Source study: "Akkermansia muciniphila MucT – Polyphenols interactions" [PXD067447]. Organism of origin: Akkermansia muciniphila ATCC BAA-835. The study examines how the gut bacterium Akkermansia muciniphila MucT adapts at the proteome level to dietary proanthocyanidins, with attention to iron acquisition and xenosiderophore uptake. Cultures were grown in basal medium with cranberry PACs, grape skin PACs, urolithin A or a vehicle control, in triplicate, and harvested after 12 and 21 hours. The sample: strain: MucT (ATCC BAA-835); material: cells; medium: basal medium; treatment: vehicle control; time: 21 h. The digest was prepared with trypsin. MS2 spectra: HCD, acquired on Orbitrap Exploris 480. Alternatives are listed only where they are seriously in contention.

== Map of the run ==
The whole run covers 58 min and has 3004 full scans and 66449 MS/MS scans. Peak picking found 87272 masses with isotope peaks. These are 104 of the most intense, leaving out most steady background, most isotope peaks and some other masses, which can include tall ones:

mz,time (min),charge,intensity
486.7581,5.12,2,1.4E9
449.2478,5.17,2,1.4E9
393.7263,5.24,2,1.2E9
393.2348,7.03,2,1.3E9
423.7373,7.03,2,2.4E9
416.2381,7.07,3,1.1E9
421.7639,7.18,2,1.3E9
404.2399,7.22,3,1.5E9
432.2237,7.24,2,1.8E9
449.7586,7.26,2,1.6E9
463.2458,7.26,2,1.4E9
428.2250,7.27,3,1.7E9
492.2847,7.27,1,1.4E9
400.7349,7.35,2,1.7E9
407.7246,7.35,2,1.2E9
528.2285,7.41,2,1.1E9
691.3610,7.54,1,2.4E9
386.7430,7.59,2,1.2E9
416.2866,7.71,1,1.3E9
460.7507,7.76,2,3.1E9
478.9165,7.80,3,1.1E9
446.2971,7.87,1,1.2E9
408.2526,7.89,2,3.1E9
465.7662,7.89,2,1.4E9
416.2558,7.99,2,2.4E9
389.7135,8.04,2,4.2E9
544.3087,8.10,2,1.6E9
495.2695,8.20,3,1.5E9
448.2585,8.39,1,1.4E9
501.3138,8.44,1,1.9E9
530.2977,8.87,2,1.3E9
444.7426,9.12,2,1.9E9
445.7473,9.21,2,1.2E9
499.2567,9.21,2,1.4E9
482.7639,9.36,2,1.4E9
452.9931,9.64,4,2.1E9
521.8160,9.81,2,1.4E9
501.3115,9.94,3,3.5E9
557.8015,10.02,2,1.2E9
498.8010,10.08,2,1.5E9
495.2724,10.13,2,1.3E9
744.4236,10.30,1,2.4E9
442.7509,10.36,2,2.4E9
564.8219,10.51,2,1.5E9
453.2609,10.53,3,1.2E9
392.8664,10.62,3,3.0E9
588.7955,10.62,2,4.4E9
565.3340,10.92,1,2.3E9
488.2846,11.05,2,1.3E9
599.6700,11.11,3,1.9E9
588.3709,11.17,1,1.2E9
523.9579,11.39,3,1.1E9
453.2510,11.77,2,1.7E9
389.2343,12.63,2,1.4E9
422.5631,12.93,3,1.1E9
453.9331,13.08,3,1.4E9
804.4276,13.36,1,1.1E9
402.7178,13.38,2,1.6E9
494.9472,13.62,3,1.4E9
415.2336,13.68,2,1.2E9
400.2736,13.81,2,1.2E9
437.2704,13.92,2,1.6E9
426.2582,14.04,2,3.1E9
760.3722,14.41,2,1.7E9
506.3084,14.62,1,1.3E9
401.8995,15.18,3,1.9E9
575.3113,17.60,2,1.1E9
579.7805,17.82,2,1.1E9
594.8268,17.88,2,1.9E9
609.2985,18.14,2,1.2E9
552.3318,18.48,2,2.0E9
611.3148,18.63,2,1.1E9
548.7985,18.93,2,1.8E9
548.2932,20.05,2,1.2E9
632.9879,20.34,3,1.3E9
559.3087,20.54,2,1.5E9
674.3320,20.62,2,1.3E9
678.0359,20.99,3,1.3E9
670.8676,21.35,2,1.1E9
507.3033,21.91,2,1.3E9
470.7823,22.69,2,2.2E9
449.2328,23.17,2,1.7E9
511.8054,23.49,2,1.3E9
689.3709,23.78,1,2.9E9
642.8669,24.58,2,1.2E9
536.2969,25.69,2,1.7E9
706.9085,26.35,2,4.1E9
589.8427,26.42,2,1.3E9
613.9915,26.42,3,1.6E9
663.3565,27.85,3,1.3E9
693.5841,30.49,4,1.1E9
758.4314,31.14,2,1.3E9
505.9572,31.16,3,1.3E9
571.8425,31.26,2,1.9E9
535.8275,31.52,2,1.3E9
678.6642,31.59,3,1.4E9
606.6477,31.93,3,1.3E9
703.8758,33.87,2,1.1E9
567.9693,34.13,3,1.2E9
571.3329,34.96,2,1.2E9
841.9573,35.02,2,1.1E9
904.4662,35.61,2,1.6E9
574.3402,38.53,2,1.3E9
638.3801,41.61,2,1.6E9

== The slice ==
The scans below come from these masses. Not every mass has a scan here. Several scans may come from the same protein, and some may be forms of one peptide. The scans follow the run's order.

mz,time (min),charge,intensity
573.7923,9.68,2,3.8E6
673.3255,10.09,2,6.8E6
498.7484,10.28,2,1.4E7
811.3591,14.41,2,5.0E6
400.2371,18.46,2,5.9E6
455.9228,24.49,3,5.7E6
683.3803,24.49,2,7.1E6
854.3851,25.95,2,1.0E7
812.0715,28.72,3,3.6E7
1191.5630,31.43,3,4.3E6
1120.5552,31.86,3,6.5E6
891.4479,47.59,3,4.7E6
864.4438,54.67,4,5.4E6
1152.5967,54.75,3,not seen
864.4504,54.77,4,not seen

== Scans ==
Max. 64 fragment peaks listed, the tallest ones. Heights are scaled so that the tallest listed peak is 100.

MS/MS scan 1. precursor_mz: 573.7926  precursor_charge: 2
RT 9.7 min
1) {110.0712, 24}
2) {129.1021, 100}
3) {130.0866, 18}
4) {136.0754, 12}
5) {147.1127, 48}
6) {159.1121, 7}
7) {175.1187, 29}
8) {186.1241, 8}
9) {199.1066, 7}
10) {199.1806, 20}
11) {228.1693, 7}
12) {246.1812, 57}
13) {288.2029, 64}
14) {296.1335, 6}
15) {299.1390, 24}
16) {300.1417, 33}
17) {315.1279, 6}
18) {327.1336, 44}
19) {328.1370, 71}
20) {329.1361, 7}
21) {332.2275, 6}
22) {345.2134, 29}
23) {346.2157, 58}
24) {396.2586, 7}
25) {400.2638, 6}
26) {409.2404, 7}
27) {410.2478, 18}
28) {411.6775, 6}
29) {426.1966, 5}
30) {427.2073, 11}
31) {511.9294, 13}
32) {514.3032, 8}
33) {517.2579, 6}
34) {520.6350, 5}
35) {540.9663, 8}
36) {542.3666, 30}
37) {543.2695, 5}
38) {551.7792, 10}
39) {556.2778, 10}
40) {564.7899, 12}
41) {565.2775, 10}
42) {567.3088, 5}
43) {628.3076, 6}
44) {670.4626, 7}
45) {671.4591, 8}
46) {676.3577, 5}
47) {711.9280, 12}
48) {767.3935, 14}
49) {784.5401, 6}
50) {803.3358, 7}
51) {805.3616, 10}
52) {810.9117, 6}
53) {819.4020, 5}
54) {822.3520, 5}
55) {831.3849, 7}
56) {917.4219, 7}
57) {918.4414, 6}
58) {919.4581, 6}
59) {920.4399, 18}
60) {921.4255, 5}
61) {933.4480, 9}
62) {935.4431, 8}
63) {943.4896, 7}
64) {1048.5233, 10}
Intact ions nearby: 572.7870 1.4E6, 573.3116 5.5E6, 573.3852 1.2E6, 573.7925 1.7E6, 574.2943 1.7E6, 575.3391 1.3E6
Suggested sequence: GRNTAQWGTR, 90%
Peak assignments: 175.1187 y1, 819.4020 y7, 933.4480 y8, 628.3076 b6, 427.2073 b8-H2O(2+), 564.7899 precursor-H2O(2+), 565.2775 precursor-NH3(2+)

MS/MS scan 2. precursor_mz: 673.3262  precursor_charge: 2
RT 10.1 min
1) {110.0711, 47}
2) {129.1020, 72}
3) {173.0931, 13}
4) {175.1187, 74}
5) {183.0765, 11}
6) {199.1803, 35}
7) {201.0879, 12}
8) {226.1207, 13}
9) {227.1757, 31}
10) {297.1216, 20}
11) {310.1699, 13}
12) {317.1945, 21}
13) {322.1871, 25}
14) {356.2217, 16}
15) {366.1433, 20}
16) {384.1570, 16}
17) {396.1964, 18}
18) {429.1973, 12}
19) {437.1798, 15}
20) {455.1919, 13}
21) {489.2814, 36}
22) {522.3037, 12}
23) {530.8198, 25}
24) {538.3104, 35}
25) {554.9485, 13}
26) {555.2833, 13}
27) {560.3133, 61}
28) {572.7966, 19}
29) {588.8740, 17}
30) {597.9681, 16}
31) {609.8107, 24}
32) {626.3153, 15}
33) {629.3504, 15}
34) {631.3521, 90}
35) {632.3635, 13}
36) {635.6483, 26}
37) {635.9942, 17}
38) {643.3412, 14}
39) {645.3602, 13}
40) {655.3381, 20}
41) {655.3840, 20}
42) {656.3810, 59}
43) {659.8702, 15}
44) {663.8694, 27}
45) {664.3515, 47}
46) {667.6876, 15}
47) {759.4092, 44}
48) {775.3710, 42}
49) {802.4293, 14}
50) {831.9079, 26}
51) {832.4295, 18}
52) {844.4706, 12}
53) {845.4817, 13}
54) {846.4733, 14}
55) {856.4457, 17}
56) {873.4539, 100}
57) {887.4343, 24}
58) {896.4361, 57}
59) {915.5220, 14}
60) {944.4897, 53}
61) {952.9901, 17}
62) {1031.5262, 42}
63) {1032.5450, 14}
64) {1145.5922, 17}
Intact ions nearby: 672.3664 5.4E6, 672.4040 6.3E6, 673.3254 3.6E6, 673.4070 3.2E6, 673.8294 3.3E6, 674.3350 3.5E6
Suggested sequence: EANSANQAASNIR, 99%
Peak assignments: 175.1187 y1, 489.2814 y4, 560.3133 y5, 631.3521 y6, 759.4092 y7, 873.4539 y8, 944.4897 y9, 1031.5262 y10, 201.0879 b2, 183.0765 b2-H2O, 297.1216 b3-H2O, 455.1919 b5-H2O, 173.0931 a2

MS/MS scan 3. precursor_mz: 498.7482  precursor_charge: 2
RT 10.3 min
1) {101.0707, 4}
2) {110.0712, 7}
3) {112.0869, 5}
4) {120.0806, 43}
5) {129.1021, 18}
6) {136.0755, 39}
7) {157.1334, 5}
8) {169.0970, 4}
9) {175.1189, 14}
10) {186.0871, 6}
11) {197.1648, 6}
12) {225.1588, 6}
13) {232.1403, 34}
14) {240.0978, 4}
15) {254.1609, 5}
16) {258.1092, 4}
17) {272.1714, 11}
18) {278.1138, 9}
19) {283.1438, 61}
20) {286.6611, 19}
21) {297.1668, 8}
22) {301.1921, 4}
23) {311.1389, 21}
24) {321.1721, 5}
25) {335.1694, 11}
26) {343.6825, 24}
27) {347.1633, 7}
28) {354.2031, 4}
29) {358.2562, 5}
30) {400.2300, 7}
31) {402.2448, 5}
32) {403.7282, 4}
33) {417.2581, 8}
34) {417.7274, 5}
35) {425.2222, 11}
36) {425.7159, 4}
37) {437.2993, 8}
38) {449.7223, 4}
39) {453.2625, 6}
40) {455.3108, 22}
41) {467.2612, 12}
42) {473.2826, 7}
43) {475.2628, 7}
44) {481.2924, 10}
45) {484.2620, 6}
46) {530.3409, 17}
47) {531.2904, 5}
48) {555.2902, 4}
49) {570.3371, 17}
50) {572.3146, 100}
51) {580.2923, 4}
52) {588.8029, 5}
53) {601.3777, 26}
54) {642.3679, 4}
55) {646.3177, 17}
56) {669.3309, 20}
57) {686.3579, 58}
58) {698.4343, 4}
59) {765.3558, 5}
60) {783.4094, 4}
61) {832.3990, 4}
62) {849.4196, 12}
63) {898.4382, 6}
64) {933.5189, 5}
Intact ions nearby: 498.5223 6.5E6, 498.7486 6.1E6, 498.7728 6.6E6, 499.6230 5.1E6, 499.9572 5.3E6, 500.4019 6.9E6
Suggested sequence: FYNPKDGR, 99%
Peak assignments: 175.1189 y1, 232.1403 y2, 347.1633 y3, 475.2628 y4, 572.3146 y5, 286.6611 y5(2+), 686.3579 y6, 343.6825 y6(2+), 849.4196 y7, 311.1389 b2, 765.3558 b6, 555.2902 y5-NH3, 669.3309 y6-NH3, 335.1694 y6-NH3(2+), 832.3990 y7-NH3, 283.1438 a2, 278.1138 YN internal, 112.0869 immonium R-NH3, 120.0806 immonium F, 136.0755 immonium Y

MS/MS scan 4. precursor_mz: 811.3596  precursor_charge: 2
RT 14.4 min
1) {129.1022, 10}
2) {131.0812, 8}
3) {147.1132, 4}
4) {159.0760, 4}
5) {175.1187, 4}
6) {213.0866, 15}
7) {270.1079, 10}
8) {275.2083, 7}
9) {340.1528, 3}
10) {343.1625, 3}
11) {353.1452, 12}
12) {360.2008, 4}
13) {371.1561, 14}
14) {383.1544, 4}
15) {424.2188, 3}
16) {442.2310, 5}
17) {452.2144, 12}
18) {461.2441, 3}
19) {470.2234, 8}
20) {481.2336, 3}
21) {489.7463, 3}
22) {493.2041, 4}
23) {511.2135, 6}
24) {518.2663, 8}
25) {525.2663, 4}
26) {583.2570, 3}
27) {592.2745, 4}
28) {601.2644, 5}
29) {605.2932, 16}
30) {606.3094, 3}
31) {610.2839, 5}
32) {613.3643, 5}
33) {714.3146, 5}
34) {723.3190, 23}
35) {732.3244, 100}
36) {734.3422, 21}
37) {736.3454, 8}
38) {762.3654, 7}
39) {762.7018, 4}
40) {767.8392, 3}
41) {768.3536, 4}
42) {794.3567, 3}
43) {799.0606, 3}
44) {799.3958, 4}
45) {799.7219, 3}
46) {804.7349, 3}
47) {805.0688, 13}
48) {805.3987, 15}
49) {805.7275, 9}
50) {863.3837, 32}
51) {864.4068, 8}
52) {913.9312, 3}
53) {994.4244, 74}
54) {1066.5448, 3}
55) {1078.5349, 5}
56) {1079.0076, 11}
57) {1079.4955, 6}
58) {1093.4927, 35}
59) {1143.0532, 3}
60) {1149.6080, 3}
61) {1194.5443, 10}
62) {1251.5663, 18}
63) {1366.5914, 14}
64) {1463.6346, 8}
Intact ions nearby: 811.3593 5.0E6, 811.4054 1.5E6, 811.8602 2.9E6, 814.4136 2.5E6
Suggested sequence: SAPDGTVMEESGTGQR, 99%
Peak assignments: 175.1187 y1, 360.2008 y3, 461.2441 y4, 518.2663 y5, 605.2932 y6, 734.3422 y7, 863.3837 y8, 994.4244 y9, 1093.4927 y10, 1194.5443 y11, 1251.5663 y12, 1366.5914 y13, 1463.6346 y14, 732.3244 y14(2+), 767.8392 y15(2+), 159.0760 b2, 371.1561 b4, 723.3190 y14-H2O(2+), 353.1452 b4-H2O, 511.2135 b6-H2O, 610.2839 b7-H2O, 131.0812 a2, 343.1625 a4, 213.0866 PD internal, 270.1079 PDG internal, 470.2234 PDGTV internal, 601.2644 PDGTVM internal

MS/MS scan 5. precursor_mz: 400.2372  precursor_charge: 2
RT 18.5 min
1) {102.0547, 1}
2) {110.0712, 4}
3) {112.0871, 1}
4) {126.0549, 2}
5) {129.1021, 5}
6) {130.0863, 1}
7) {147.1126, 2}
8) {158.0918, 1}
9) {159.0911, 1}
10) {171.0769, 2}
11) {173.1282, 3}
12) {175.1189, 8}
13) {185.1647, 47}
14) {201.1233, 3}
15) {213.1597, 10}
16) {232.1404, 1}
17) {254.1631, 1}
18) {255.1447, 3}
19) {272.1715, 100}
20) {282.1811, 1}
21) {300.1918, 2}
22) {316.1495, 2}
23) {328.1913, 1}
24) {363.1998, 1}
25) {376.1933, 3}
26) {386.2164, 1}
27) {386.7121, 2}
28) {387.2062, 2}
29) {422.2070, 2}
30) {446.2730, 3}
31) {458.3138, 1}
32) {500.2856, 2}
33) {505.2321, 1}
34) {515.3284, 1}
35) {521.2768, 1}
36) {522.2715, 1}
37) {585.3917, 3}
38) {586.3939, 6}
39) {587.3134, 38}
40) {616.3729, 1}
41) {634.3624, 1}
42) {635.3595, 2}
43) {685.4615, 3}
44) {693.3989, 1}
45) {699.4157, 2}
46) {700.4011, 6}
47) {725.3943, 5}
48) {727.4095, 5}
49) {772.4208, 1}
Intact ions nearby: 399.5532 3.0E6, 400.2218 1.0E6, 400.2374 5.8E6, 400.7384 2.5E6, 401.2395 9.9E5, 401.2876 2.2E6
Suggested sequence: VISIDPR, 99%
Peak assignments: 175.1189 y1, 272.1715 y2, 500.2856 y4, 587.3134 y5, 700.4011 y6, 213.1597 b2, 300.1918 b3, 158.0918 y1-NH3, 254.1631 y2-H2O, 255.1447 y2-NH3, 282.1811 b3-H2O, 185.1647 a2, 173.1282 IS-CO internal, 201.1233 IS internal, 316.1495 SID internal, 112.0871 immonium R-NH3

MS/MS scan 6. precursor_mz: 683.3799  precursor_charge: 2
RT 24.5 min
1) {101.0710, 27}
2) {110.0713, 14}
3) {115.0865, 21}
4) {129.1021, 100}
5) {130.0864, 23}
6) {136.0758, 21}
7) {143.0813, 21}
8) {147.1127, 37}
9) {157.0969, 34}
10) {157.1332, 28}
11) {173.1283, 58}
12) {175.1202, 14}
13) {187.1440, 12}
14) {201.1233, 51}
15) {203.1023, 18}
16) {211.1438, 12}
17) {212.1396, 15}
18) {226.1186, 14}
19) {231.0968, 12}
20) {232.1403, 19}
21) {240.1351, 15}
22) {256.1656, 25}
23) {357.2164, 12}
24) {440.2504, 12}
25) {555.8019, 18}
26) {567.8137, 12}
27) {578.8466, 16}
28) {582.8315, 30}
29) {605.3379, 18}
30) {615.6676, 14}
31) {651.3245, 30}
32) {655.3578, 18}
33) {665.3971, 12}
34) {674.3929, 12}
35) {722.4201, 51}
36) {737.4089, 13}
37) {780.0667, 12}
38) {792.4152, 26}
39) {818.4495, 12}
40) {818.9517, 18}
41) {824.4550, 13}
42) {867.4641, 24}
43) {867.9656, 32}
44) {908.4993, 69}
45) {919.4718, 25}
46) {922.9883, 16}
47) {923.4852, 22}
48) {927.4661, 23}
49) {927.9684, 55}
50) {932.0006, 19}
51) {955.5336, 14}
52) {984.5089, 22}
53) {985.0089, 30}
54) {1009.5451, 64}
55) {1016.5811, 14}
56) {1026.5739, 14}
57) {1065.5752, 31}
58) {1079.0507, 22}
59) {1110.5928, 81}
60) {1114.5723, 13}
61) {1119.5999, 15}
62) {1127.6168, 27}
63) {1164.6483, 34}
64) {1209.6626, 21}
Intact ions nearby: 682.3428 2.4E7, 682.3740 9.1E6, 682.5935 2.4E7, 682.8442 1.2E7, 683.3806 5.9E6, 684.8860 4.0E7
Suggested sequence: GVVTTWGYNLKK, 99%
Peak assignments: 147.1127 y1, 665.3971 y5, 722.4201 y6, 908.4993 y7, 1009.5451 y8, 1110.5928 y9, 555.8019 y9(2+), 1209.6626 y10, 605.3379 y10(2+), 157.0969 b2, 256.1656 b3, 357.2164 b4, 130.0864 y1-NH3, 440.2504 b5-H2O, 129.1021 a2, 136.0758 immonium Y

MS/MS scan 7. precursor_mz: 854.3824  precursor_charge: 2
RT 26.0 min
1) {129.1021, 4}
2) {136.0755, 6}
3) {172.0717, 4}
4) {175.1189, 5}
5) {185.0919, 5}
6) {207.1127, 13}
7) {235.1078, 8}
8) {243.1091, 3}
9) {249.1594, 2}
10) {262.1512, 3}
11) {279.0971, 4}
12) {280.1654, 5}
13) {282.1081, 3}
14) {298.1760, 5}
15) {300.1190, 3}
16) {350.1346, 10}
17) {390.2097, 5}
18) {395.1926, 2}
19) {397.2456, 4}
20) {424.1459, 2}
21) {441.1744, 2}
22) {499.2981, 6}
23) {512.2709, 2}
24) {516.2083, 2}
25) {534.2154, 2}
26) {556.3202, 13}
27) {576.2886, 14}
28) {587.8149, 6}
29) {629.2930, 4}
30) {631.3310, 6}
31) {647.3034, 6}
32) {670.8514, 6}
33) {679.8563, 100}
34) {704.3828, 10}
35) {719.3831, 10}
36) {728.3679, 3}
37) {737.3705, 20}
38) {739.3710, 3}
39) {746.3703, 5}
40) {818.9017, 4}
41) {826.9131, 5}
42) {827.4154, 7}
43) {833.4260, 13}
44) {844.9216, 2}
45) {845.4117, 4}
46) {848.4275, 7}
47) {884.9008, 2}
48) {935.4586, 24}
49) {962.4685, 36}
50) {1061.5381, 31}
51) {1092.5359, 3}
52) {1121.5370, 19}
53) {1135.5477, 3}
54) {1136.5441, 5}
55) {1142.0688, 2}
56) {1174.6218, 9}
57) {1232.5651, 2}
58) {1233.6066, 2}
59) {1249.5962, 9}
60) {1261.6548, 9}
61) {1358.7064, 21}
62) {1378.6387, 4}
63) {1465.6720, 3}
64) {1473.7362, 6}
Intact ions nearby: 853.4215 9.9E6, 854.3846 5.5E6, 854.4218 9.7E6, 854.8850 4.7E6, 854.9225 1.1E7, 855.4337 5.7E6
Suggested sequence: GNASEQWSEYGPGAVR, 90%
Peak assignments: 175.1189 y1, 499.2981 y5, 556.3202 y6, 719.3831 y7, 848.4275 y8, 935.4586 y9, 1121.5370 y10, 1249.5962 y11, 1378.6387 y12, 1465.6720 y13, 172.0717 b2, 243.1091 b3, 1232.5651 y11-NH3, 441.1744 b5-H2O, 136.0755 immonium Y
Probable co-eluting peptide: AYDPSLVEEKWQSR (2+), giving 235.1078 b2, 262.1512 y2, 350.1346 b3, 390.2097 y3, 534.2154 b5, 576.2886 y4, 647.3034 b6, 704.3828 y5, 746.3703 b7, 833.4260 y6, 962.4685 y7, 1061.5381 y8, 1174.6218 y9, 1261.6548 y10, 1358.7064 y11, 1473.7362 y12

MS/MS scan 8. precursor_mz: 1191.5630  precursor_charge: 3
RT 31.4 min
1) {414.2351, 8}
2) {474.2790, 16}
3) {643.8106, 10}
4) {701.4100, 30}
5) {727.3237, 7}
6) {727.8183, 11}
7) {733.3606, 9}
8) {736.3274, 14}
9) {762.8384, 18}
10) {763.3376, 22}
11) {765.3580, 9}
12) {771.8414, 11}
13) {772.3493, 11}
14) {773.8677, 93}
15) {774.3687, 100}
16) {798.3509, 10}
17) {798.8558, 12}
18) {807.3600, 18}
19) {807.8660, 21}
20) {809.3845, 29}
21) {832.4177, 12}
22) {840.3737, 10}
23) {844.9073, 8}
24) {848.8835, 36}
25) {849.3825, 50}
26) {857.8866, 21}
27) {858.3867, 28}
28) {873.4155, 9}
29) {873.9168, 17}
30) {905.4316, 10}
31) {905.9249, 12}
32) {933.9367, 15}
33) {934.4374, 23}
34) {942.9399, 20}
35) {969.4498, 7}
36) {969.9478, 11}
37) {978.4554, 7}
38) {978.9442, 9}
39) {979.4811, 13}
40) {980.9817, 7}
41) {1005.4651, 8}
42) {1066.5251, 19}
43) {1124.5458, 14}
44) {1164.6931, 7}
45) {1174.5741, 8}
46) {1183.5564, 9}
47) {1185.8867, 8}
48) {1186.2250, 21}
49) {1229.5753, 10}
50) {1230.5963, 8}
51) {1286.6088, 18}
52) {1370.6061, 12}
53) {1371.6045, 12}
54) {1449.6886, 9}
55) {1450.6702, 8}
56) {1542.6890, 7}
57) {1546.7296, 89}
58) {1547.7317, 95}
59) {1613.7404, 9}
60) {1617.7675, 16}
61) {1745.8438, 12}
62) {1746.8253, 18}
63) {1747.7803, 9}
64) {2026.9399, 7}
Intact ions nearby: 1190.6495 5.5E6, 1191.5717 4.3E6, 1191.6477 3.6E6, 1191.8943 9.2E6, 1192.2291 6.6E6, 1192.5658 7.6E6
Suggested sequence: SDSFSYNGRNELTAATLGAAPYGYSYDNIGNRK, 99%
Peak assignments: 474.2790 y4, 701.4100 y6, 979.4811 y8, 1066.5251 y9, 1229.5753 y10, 1286.6088 y11, 643.8106 y11(2+), 1449.6886 y12, 1546.7296 y13, 773.8677 y13(2+), 1617.7675 y14, 809.3845 y14(2+), 844.9073 y15(2+), 1745.8438 y16, 873.4155 y16(2+), 1370.6061 b12, 736.3274 b13(2+), 1542.6890 b14, 771.8414 b14(2+), 1613.7404 b15, 807.3600 b15(2+), 857.8866 b16(2+), 942.9399 b18(2+), 978.4554 b19(2+), 2026.9399 b20, 765.3580 y13-NH3(2+), 727.3237 b13-H2O(2+), 727.8183 b13-NH3(2+), 762.8384 b14-H2O(2+), 763.3376 b14-NH3(2+), 798.3509 b15-H2O(2+), 798.8558 b15-NH3(2+), 848.8835 b16-H2O(2+), 849.3825 b16-NH3(2+), 905.4316 b17-H2O(2+), 905.9249 b17-NH3(2+), 933.9367 b18-H2O(2+), 934.4374 b18-NH3(2+), 969.4498 b19-H2O(2+), 969.9478 b19-NH3(2+), 1005.4651 b20-NH3(2+), 1185.8867 precursor-NH3(3+), 772.3493 b14(2+) iso1, 774.3687 y13(2+) iso1, 807.8660 b15(2+) iso1, 858.3867 b16(2+) iso1, 873.9168 y16(2+) iso1, 1186.2250 precursor-NH3(3+) iso1, 1371.6045 b12 iso1, 1547.7317 y13 iso1

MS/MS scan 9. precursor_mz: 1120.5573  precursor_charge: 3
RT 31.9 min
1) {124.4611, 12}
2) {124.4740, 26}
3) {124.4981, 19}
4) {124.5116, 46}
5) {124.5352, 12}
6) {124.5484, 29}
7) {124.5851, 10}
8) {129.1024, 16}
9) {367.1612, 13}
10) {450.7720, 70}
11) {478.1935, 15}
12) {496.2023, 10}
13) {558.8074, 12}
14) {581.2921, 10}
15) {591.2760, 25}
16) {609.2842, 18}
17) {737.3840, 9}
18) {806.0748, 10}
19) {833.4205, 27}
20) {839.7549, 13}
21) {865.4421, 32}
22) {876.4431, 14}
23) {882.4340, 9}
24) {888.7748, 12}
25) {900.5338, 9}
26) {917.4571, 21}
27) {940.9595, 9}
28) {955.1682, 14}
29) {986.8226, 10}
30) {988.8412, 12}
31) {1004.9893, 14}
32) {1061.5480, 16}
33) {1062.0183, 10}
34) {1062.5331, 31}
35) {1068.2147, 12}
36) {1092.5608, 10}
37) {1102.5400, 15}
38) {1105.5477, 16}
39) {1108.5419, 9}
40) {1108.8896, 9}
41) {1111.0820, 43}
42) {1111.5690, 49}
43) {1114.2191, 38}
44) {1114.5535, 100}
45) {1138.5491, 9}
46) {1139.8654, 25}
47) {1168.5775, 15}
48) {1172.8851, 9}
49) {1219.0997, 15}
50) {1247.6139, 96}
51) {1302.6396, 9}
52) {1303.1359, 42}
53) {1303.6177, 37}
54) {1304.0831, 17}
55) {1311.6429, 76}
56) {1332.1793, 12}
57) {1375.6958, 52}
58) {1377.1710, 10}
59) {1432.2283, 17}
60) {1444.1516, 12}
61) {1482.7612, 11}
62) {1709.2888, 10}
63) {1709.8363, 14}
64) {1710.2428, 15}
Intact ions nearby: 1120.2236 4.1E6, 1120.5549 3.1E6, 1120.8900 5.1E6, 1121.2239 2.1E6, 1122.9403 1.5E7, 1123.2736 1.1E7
Suggested sequence: SSGYTLKQGTDVLQEASQGYETDGRLASAGIR with an M+1 precursor, 90%
Peak assignments: 900.5338 y9, 450.7720 y9(2+), 558.8074 y11(2+), 876.4431 y17(2+), 940.9595 y18(2+), 1004.9893 y19(2+), 1061.5480 y20(2+), 1111.0820 y21(2+), 1168.5775 y22(2+), 1219.0997 y23(2+), 1247.6139 y24(2+), 1311.6429 y25(2+), 1375.6958 y26(2+), 1432.2283 y27(2+), 1482.7612 y28(2+), 496.2023 b5, 609.2842 b6, 737.3840 b7, 865.4421 b8, 1138.5491 b11, 1102.5400 y21-NH3(2+), 1302.6396 y25-H2O(2+), 1303.1359 y25-NH3(2+), 478.1935 b5-H2O, 591.2760 b6-H2O, 581.2921 a6, 1114.2191 precursor-H2O(3+), 1114.5535 precursor-NH3(3+)

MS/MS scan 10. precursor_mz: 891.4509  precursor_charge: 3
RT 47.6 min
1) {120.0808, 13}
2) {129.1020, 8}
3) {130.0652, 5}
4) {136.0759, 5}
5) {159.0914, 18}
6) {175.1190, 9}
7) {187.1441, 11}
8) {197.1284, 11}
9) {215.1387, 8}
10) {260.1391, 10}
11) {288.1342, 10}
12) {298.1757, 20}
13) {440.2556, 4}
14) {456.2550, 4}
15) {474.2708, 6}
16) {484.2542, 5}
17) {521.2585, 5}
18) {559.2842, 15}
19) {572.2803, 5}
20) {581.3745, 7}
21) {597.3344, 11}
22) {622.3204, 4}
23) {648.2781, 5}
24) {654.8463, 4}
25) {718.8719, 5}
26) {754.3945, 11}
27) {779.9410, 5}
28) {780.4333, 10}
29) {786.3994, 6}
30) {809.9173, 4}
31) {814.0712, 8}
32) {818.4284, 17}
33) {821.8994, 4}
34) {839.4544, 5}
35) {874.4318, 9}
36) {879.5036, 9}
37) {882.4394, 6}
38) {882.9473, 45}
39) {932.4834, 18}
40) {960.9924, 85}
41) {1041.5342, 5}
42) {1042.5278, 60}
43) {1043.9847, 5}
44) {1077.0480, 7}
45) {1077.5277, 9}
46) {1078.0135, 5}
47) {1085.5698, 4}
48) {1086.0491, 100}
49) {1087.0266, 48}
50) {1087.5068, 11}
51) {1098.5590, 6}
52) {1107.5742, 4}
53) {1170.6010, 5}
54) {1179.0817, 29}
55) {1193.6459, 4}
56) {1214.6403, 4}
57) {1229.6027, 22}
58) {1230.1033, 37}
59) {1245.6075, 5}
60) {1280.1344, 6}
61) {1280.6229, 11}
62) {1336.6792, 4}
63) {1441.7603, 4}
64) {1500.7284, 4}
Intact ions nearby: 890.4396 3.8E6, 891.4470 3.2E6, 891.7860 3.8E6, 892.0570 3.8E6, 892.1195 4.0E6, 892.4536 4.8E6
Suggested sequence: ITTWSYGVEQAQDEVYRVVTATR, 99%
Peak assignments: 175.1190 y1, 1193.6459 y10, 597.3344 y10(2+), 654.8463 y11(2+), 718.8719 y12(2+), 754.3945 y13(2+), 818.4284 y14(2+), 882.9473 y15(2+), 932.4834 y16(2+), 960.9924 y17(2+), 1042.5278 y18(2+), 1086.0491 y19(2+), 1179.0817 y20(2+), 1229.6027 y21(2+), 1280.1344 y22(2+), 215.1387 b2, 474.2708 y8-H2O(2+), 809.9173 y14-NH3(2+), 874.4318 y15-NH3(2+), 1077.0480 y19-H2O(2+), 1077.5277 y19-NH3(2+), 197.1284 b2-H2O, 298.1757 b3-H2O, 484.2542 b4-H2O, 187.1441 a2, 260.1391 TW-CO internal, 288.1342 TW internal, 136.0759 immonium Y, 159.0914 immonium W, 1230.1033 y21(2+) iso1

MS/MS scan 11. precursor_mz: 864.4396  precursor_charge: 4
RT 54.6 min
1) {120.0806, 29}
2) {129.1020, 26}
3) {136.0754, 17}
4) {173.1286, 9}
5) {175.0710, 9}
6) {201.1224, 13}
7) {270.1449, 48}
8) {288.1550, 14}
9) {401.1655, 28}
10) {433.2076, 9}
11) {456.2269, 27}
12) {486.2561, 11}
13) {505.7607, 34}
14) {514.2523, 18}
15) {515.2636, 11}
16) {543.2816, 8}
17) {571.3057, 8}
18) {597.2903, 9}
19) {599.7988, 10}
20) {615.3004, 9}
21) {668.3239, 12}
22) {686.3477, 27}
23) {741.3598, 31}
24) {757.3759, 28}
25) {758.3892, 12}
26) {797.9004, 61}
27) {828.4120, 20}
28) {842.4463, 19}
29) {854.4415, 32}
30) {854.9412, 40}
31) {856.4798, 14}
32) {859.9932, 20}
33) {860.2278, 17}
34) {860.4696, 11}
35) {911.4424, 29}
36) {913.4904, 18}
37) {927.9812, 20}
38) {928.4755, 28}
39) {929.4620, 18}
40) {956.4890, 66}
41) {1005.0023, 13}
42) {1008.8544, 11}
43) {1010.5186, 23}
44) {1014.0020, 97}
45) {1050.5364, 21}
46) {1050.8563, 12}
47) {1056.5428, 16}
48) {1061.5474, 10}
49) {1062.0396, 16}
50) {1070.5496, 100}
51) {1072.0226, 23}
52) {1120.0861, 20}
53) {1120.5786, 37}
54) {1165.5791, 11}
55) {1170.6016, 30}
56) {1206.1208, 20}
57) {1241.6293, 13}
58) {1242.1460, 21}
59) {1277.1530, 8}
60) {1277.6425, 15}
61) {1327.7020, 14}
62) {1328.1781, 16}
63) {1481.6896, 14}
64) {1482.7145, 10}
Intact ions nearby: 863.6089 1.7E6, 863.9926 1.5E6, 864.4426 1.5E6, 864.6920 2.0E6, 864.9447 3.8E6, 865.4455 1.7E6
Suggested sequence: SSIPTSDITAAATVIDGFIISQTDHAGVTATHTR, 99%
Peak assignments: 686.3477 y6, 842.4463 y8, 913.4904 y9, 1050.5364 y10, 1165.5791 y11, 1481.6896 y14, 741.3598 y14(2+), 797.9004 y15(2+), 854.4415 y16(2+), 927.9812 y17(2+), 956.4890 y18(2+), 1014.0020 y19(2+), 1070.5496 y20(2+), 1120.0861 y21(2+), 1170.6016 y22(2+), 1206.1208 y23(2+), 1241.6293 y24(2+), 1277.1530 y25(2+), 1327.7020 y26(2+), 1056.5428 y31(3+), 175.0710 b2, 288.1550 b3, 486.2561 b5, 1005.0023 y19-H2O(2+), 1061.5474 y20-H2O(2+), 1062.0396 y20-NH3(2+), 270.1449 b3-H2O, 173.1286 SI-CO internal, 201.1224 SI internal, 401.1655 PTSD internal, 433.2076 IDGF internal, 514.2523 PTSDI internal, 615.3004 PTSDIT internal, 120.0806 immonium F, 854.9412 y16(2+) iso1, 928.4755 y17(2+) iso1, 1120.5786 y21(2+) iso1

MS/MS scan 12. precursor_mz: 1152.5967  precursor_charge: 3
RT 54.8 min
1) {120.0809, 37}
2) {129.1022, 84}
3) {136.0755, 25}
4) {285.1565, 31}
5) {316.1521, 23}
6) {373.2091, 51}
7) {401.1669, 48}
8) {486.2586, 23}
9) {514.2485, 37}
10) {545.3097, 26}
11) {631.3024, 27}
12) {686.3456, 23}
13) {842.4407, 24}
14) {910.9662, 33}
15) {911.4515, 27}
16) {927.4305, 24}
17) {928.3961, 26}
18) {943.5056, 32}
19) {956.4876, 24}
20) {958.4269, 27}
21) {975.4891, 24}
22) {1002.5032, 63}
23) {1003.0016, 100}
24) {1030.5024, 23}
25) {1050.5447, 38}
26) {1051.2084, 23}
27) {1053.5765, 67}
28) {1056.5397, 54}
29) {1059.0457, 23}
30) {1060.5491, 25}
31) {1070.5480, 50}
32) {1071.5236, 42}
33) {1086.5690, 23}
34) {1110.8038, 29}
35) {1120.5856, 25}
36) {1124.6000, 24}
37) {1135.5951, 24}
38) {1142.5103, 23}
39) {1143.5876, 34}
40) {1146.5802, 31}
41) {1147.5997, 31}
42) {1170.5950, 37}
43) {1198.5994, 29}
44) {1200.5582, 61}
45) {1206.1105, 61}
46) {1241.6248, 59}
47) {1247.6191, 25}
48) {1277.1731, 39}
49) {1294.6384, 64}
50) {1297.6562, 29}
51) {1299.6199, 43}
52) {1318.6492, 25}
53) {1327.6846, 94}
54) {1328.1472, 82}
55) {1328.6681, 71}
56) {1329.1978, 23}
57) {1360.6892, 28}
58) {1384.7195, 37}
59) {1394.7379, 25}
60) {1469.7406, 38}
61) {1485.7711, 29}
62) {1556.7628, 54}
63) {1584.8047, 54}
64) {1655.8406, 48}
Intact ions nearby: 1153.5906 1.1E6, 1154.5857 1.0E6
Suggested sequence: SSIPTSDITAAATVIDGFIISQTDHAGVTATHTR with an M+1 precursor, 90%
Peak assignments: 686.3456 y6, 842.4407 y8, 1050.5447 y10, 956.4876 y18(2+), 1070.5480 y20(2+), 1170.5950 y22(2+), 1206.1105 y23(2+), 1241.6248 y24(2+), 1277.1731 y25(2+), 1327.6846 y26(2+), 1056.5397 y31(3+), 486.2586 b5, 1318.6492 y26-H2O(2+), 1198.5994 b13-H2O, 1297.6562 b14-H2O, 1146.5802 precursor-NH3(3+), 316.1521 SDI internal, 373.2091 VTAT internal, 401.1669 PTSD internal, 514.2485 PTSDI internal, 120.0809 immonium F

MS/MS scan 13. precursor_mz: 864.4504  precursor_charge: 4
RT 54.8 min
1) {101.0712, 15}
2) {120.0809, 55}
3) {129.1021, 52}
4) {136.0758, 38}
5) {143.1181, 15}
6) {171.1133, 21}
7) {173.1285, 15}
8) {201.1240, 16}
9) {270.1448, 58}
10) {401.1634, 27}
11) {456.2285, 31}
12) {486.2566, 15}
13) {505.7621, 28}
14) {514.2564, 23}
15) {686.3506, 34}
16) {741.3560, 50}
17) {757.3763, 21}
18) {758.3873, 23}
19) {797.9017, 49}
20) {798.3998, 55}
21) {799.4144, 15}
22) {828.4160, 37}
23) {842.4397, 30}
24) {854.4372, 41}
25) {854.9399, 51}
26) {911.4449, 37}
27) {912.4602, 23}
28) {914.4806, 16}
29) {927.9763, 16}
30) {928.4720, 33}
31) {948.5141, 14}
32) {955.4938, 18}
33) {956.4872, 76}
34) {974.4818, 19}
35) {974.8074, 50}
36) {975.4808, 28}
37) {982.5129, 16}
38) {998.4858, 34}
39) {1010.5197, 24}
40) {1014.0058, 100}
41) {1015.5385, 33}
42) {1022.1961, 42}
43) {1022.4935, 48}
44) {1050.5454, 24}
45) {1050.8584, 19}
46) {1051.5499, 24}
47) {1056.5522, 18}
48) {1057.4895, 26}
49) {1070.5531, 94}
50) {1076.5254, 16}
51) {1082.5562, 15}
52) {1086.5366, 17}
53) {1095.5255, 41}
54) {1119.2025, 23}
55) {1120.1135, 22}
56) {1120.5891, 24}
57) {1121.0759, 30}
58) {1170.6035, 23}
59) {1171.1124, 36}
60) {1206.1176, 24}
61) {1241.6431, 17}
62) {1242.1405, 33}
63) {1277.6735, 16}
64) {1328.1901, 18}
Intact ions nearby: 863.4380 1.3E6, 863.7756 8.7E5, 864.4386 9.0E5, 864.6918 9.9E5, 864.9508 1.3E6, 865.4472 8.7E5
The same precursor as scan 11 and at about the same time. The peaks in common include that scan's y17(2+), y18(2+), y19(2+), y20(2+), y22(2+), y23(2+), y24(2+) and y31(3+).
Suggested sequence: SSIPTSDITAAATVIDGFIISQTDHAGVTATHTR, 90%
Peak assignments: 686.3506 y6, 842.4397 y8, 1050.5454 y10, 741.3560 y14(2+), 797.9017 y15(2+), 854.4372 y16(2+), 927.9763 y17(2+), 956.4872 y18(2+), 1014.0058 y19(2+), 1070.5531 y20(2+), 1170.6035 y22(2+), 1206.1176 y23(2+), 1241.6431 y24(2+), 1056.5522 y31(3+), 486.2566 b5, 270.1448 b3-H2O, 101.0712 immonium Q, 120.0809 immonium F, 798.3998 y15(2+) iso1, 854.9399 y16(2+) iso1, 928.4720 y17(2+) iso1, 1051.5499 y10 iso1, 1171.1124 y22(2+) iso1, 1242.1405 y24(2+) iso1

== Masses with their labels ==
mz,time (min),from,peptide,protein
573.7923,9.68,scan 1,GRNTAQWGTR,YD repeat protein (B2UPT2)
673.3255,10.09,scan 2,EANSANQAASNIR,YD repeat protein (B2UPT2)
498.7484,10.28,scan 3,FYNPKDGR,YD repeat protein (B2UPT2)
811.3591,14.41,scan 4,SAPDGTVMEESGTGQR,YD repeat protein (B2UPT2)
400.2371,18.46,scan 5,VISIDPR,YD repeat protein (B2UPT2)
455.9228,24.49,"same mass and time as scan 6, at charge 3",GVVTTWGYNLKK,YD repeat protein (B2UPT2)
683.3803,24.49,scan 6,GVVTTWGYNLKK,YD repeat protein (B2UPT2)
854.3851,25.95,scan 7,GNASEQWSEYGPGAVR,YD repeat protein (B2UPT2)
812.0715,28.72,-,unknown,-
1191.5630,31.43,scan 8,SDSFSYNGRNELTAATLGAAPYGYSYDNIGNRK,YD repeat protein (B2UPT2)
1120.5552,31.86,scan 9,SSGYTLKQGTDVLQEASQGYETDGRLASAGIR with an M+1 precursor,YD repeat protein (B2UPT2)
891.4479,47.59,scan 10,ITTWSYGVEQAQDEVYRVVTATR,YD repeat protein (B2UPT2)
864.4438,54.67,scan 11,SSIPTSDITAAATVIDGFIISQTDHAGVTATHTR,YD repeat protein (B2UPT2)
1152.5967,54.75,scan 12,SSIPTSDITAAATVIDGFIISQTDHAGVTATHTR with an M+1 precursor,YD repeat protein (B2UPT2)
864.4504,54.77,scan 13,SSIPTSDITAAATVIDGFIISQTDHAGVTATHTR,YD repeat protein (B2UPT2)

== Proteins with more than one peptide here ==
- Scans 1, 2, 3, 4, 5, 6, 7, 8, 9, 10, 11, 12 and 13: 11 peptides of YD repeat protein (Amuc_2152, B2UPT2). These scans cover residues 880-895, 1004-1026, 1053-1075, 1079-1112, 1182-1191, 1271-1282, 1351-1382, 1462-1494, 1700-1707 and 1790-1802 of its 1912 residues.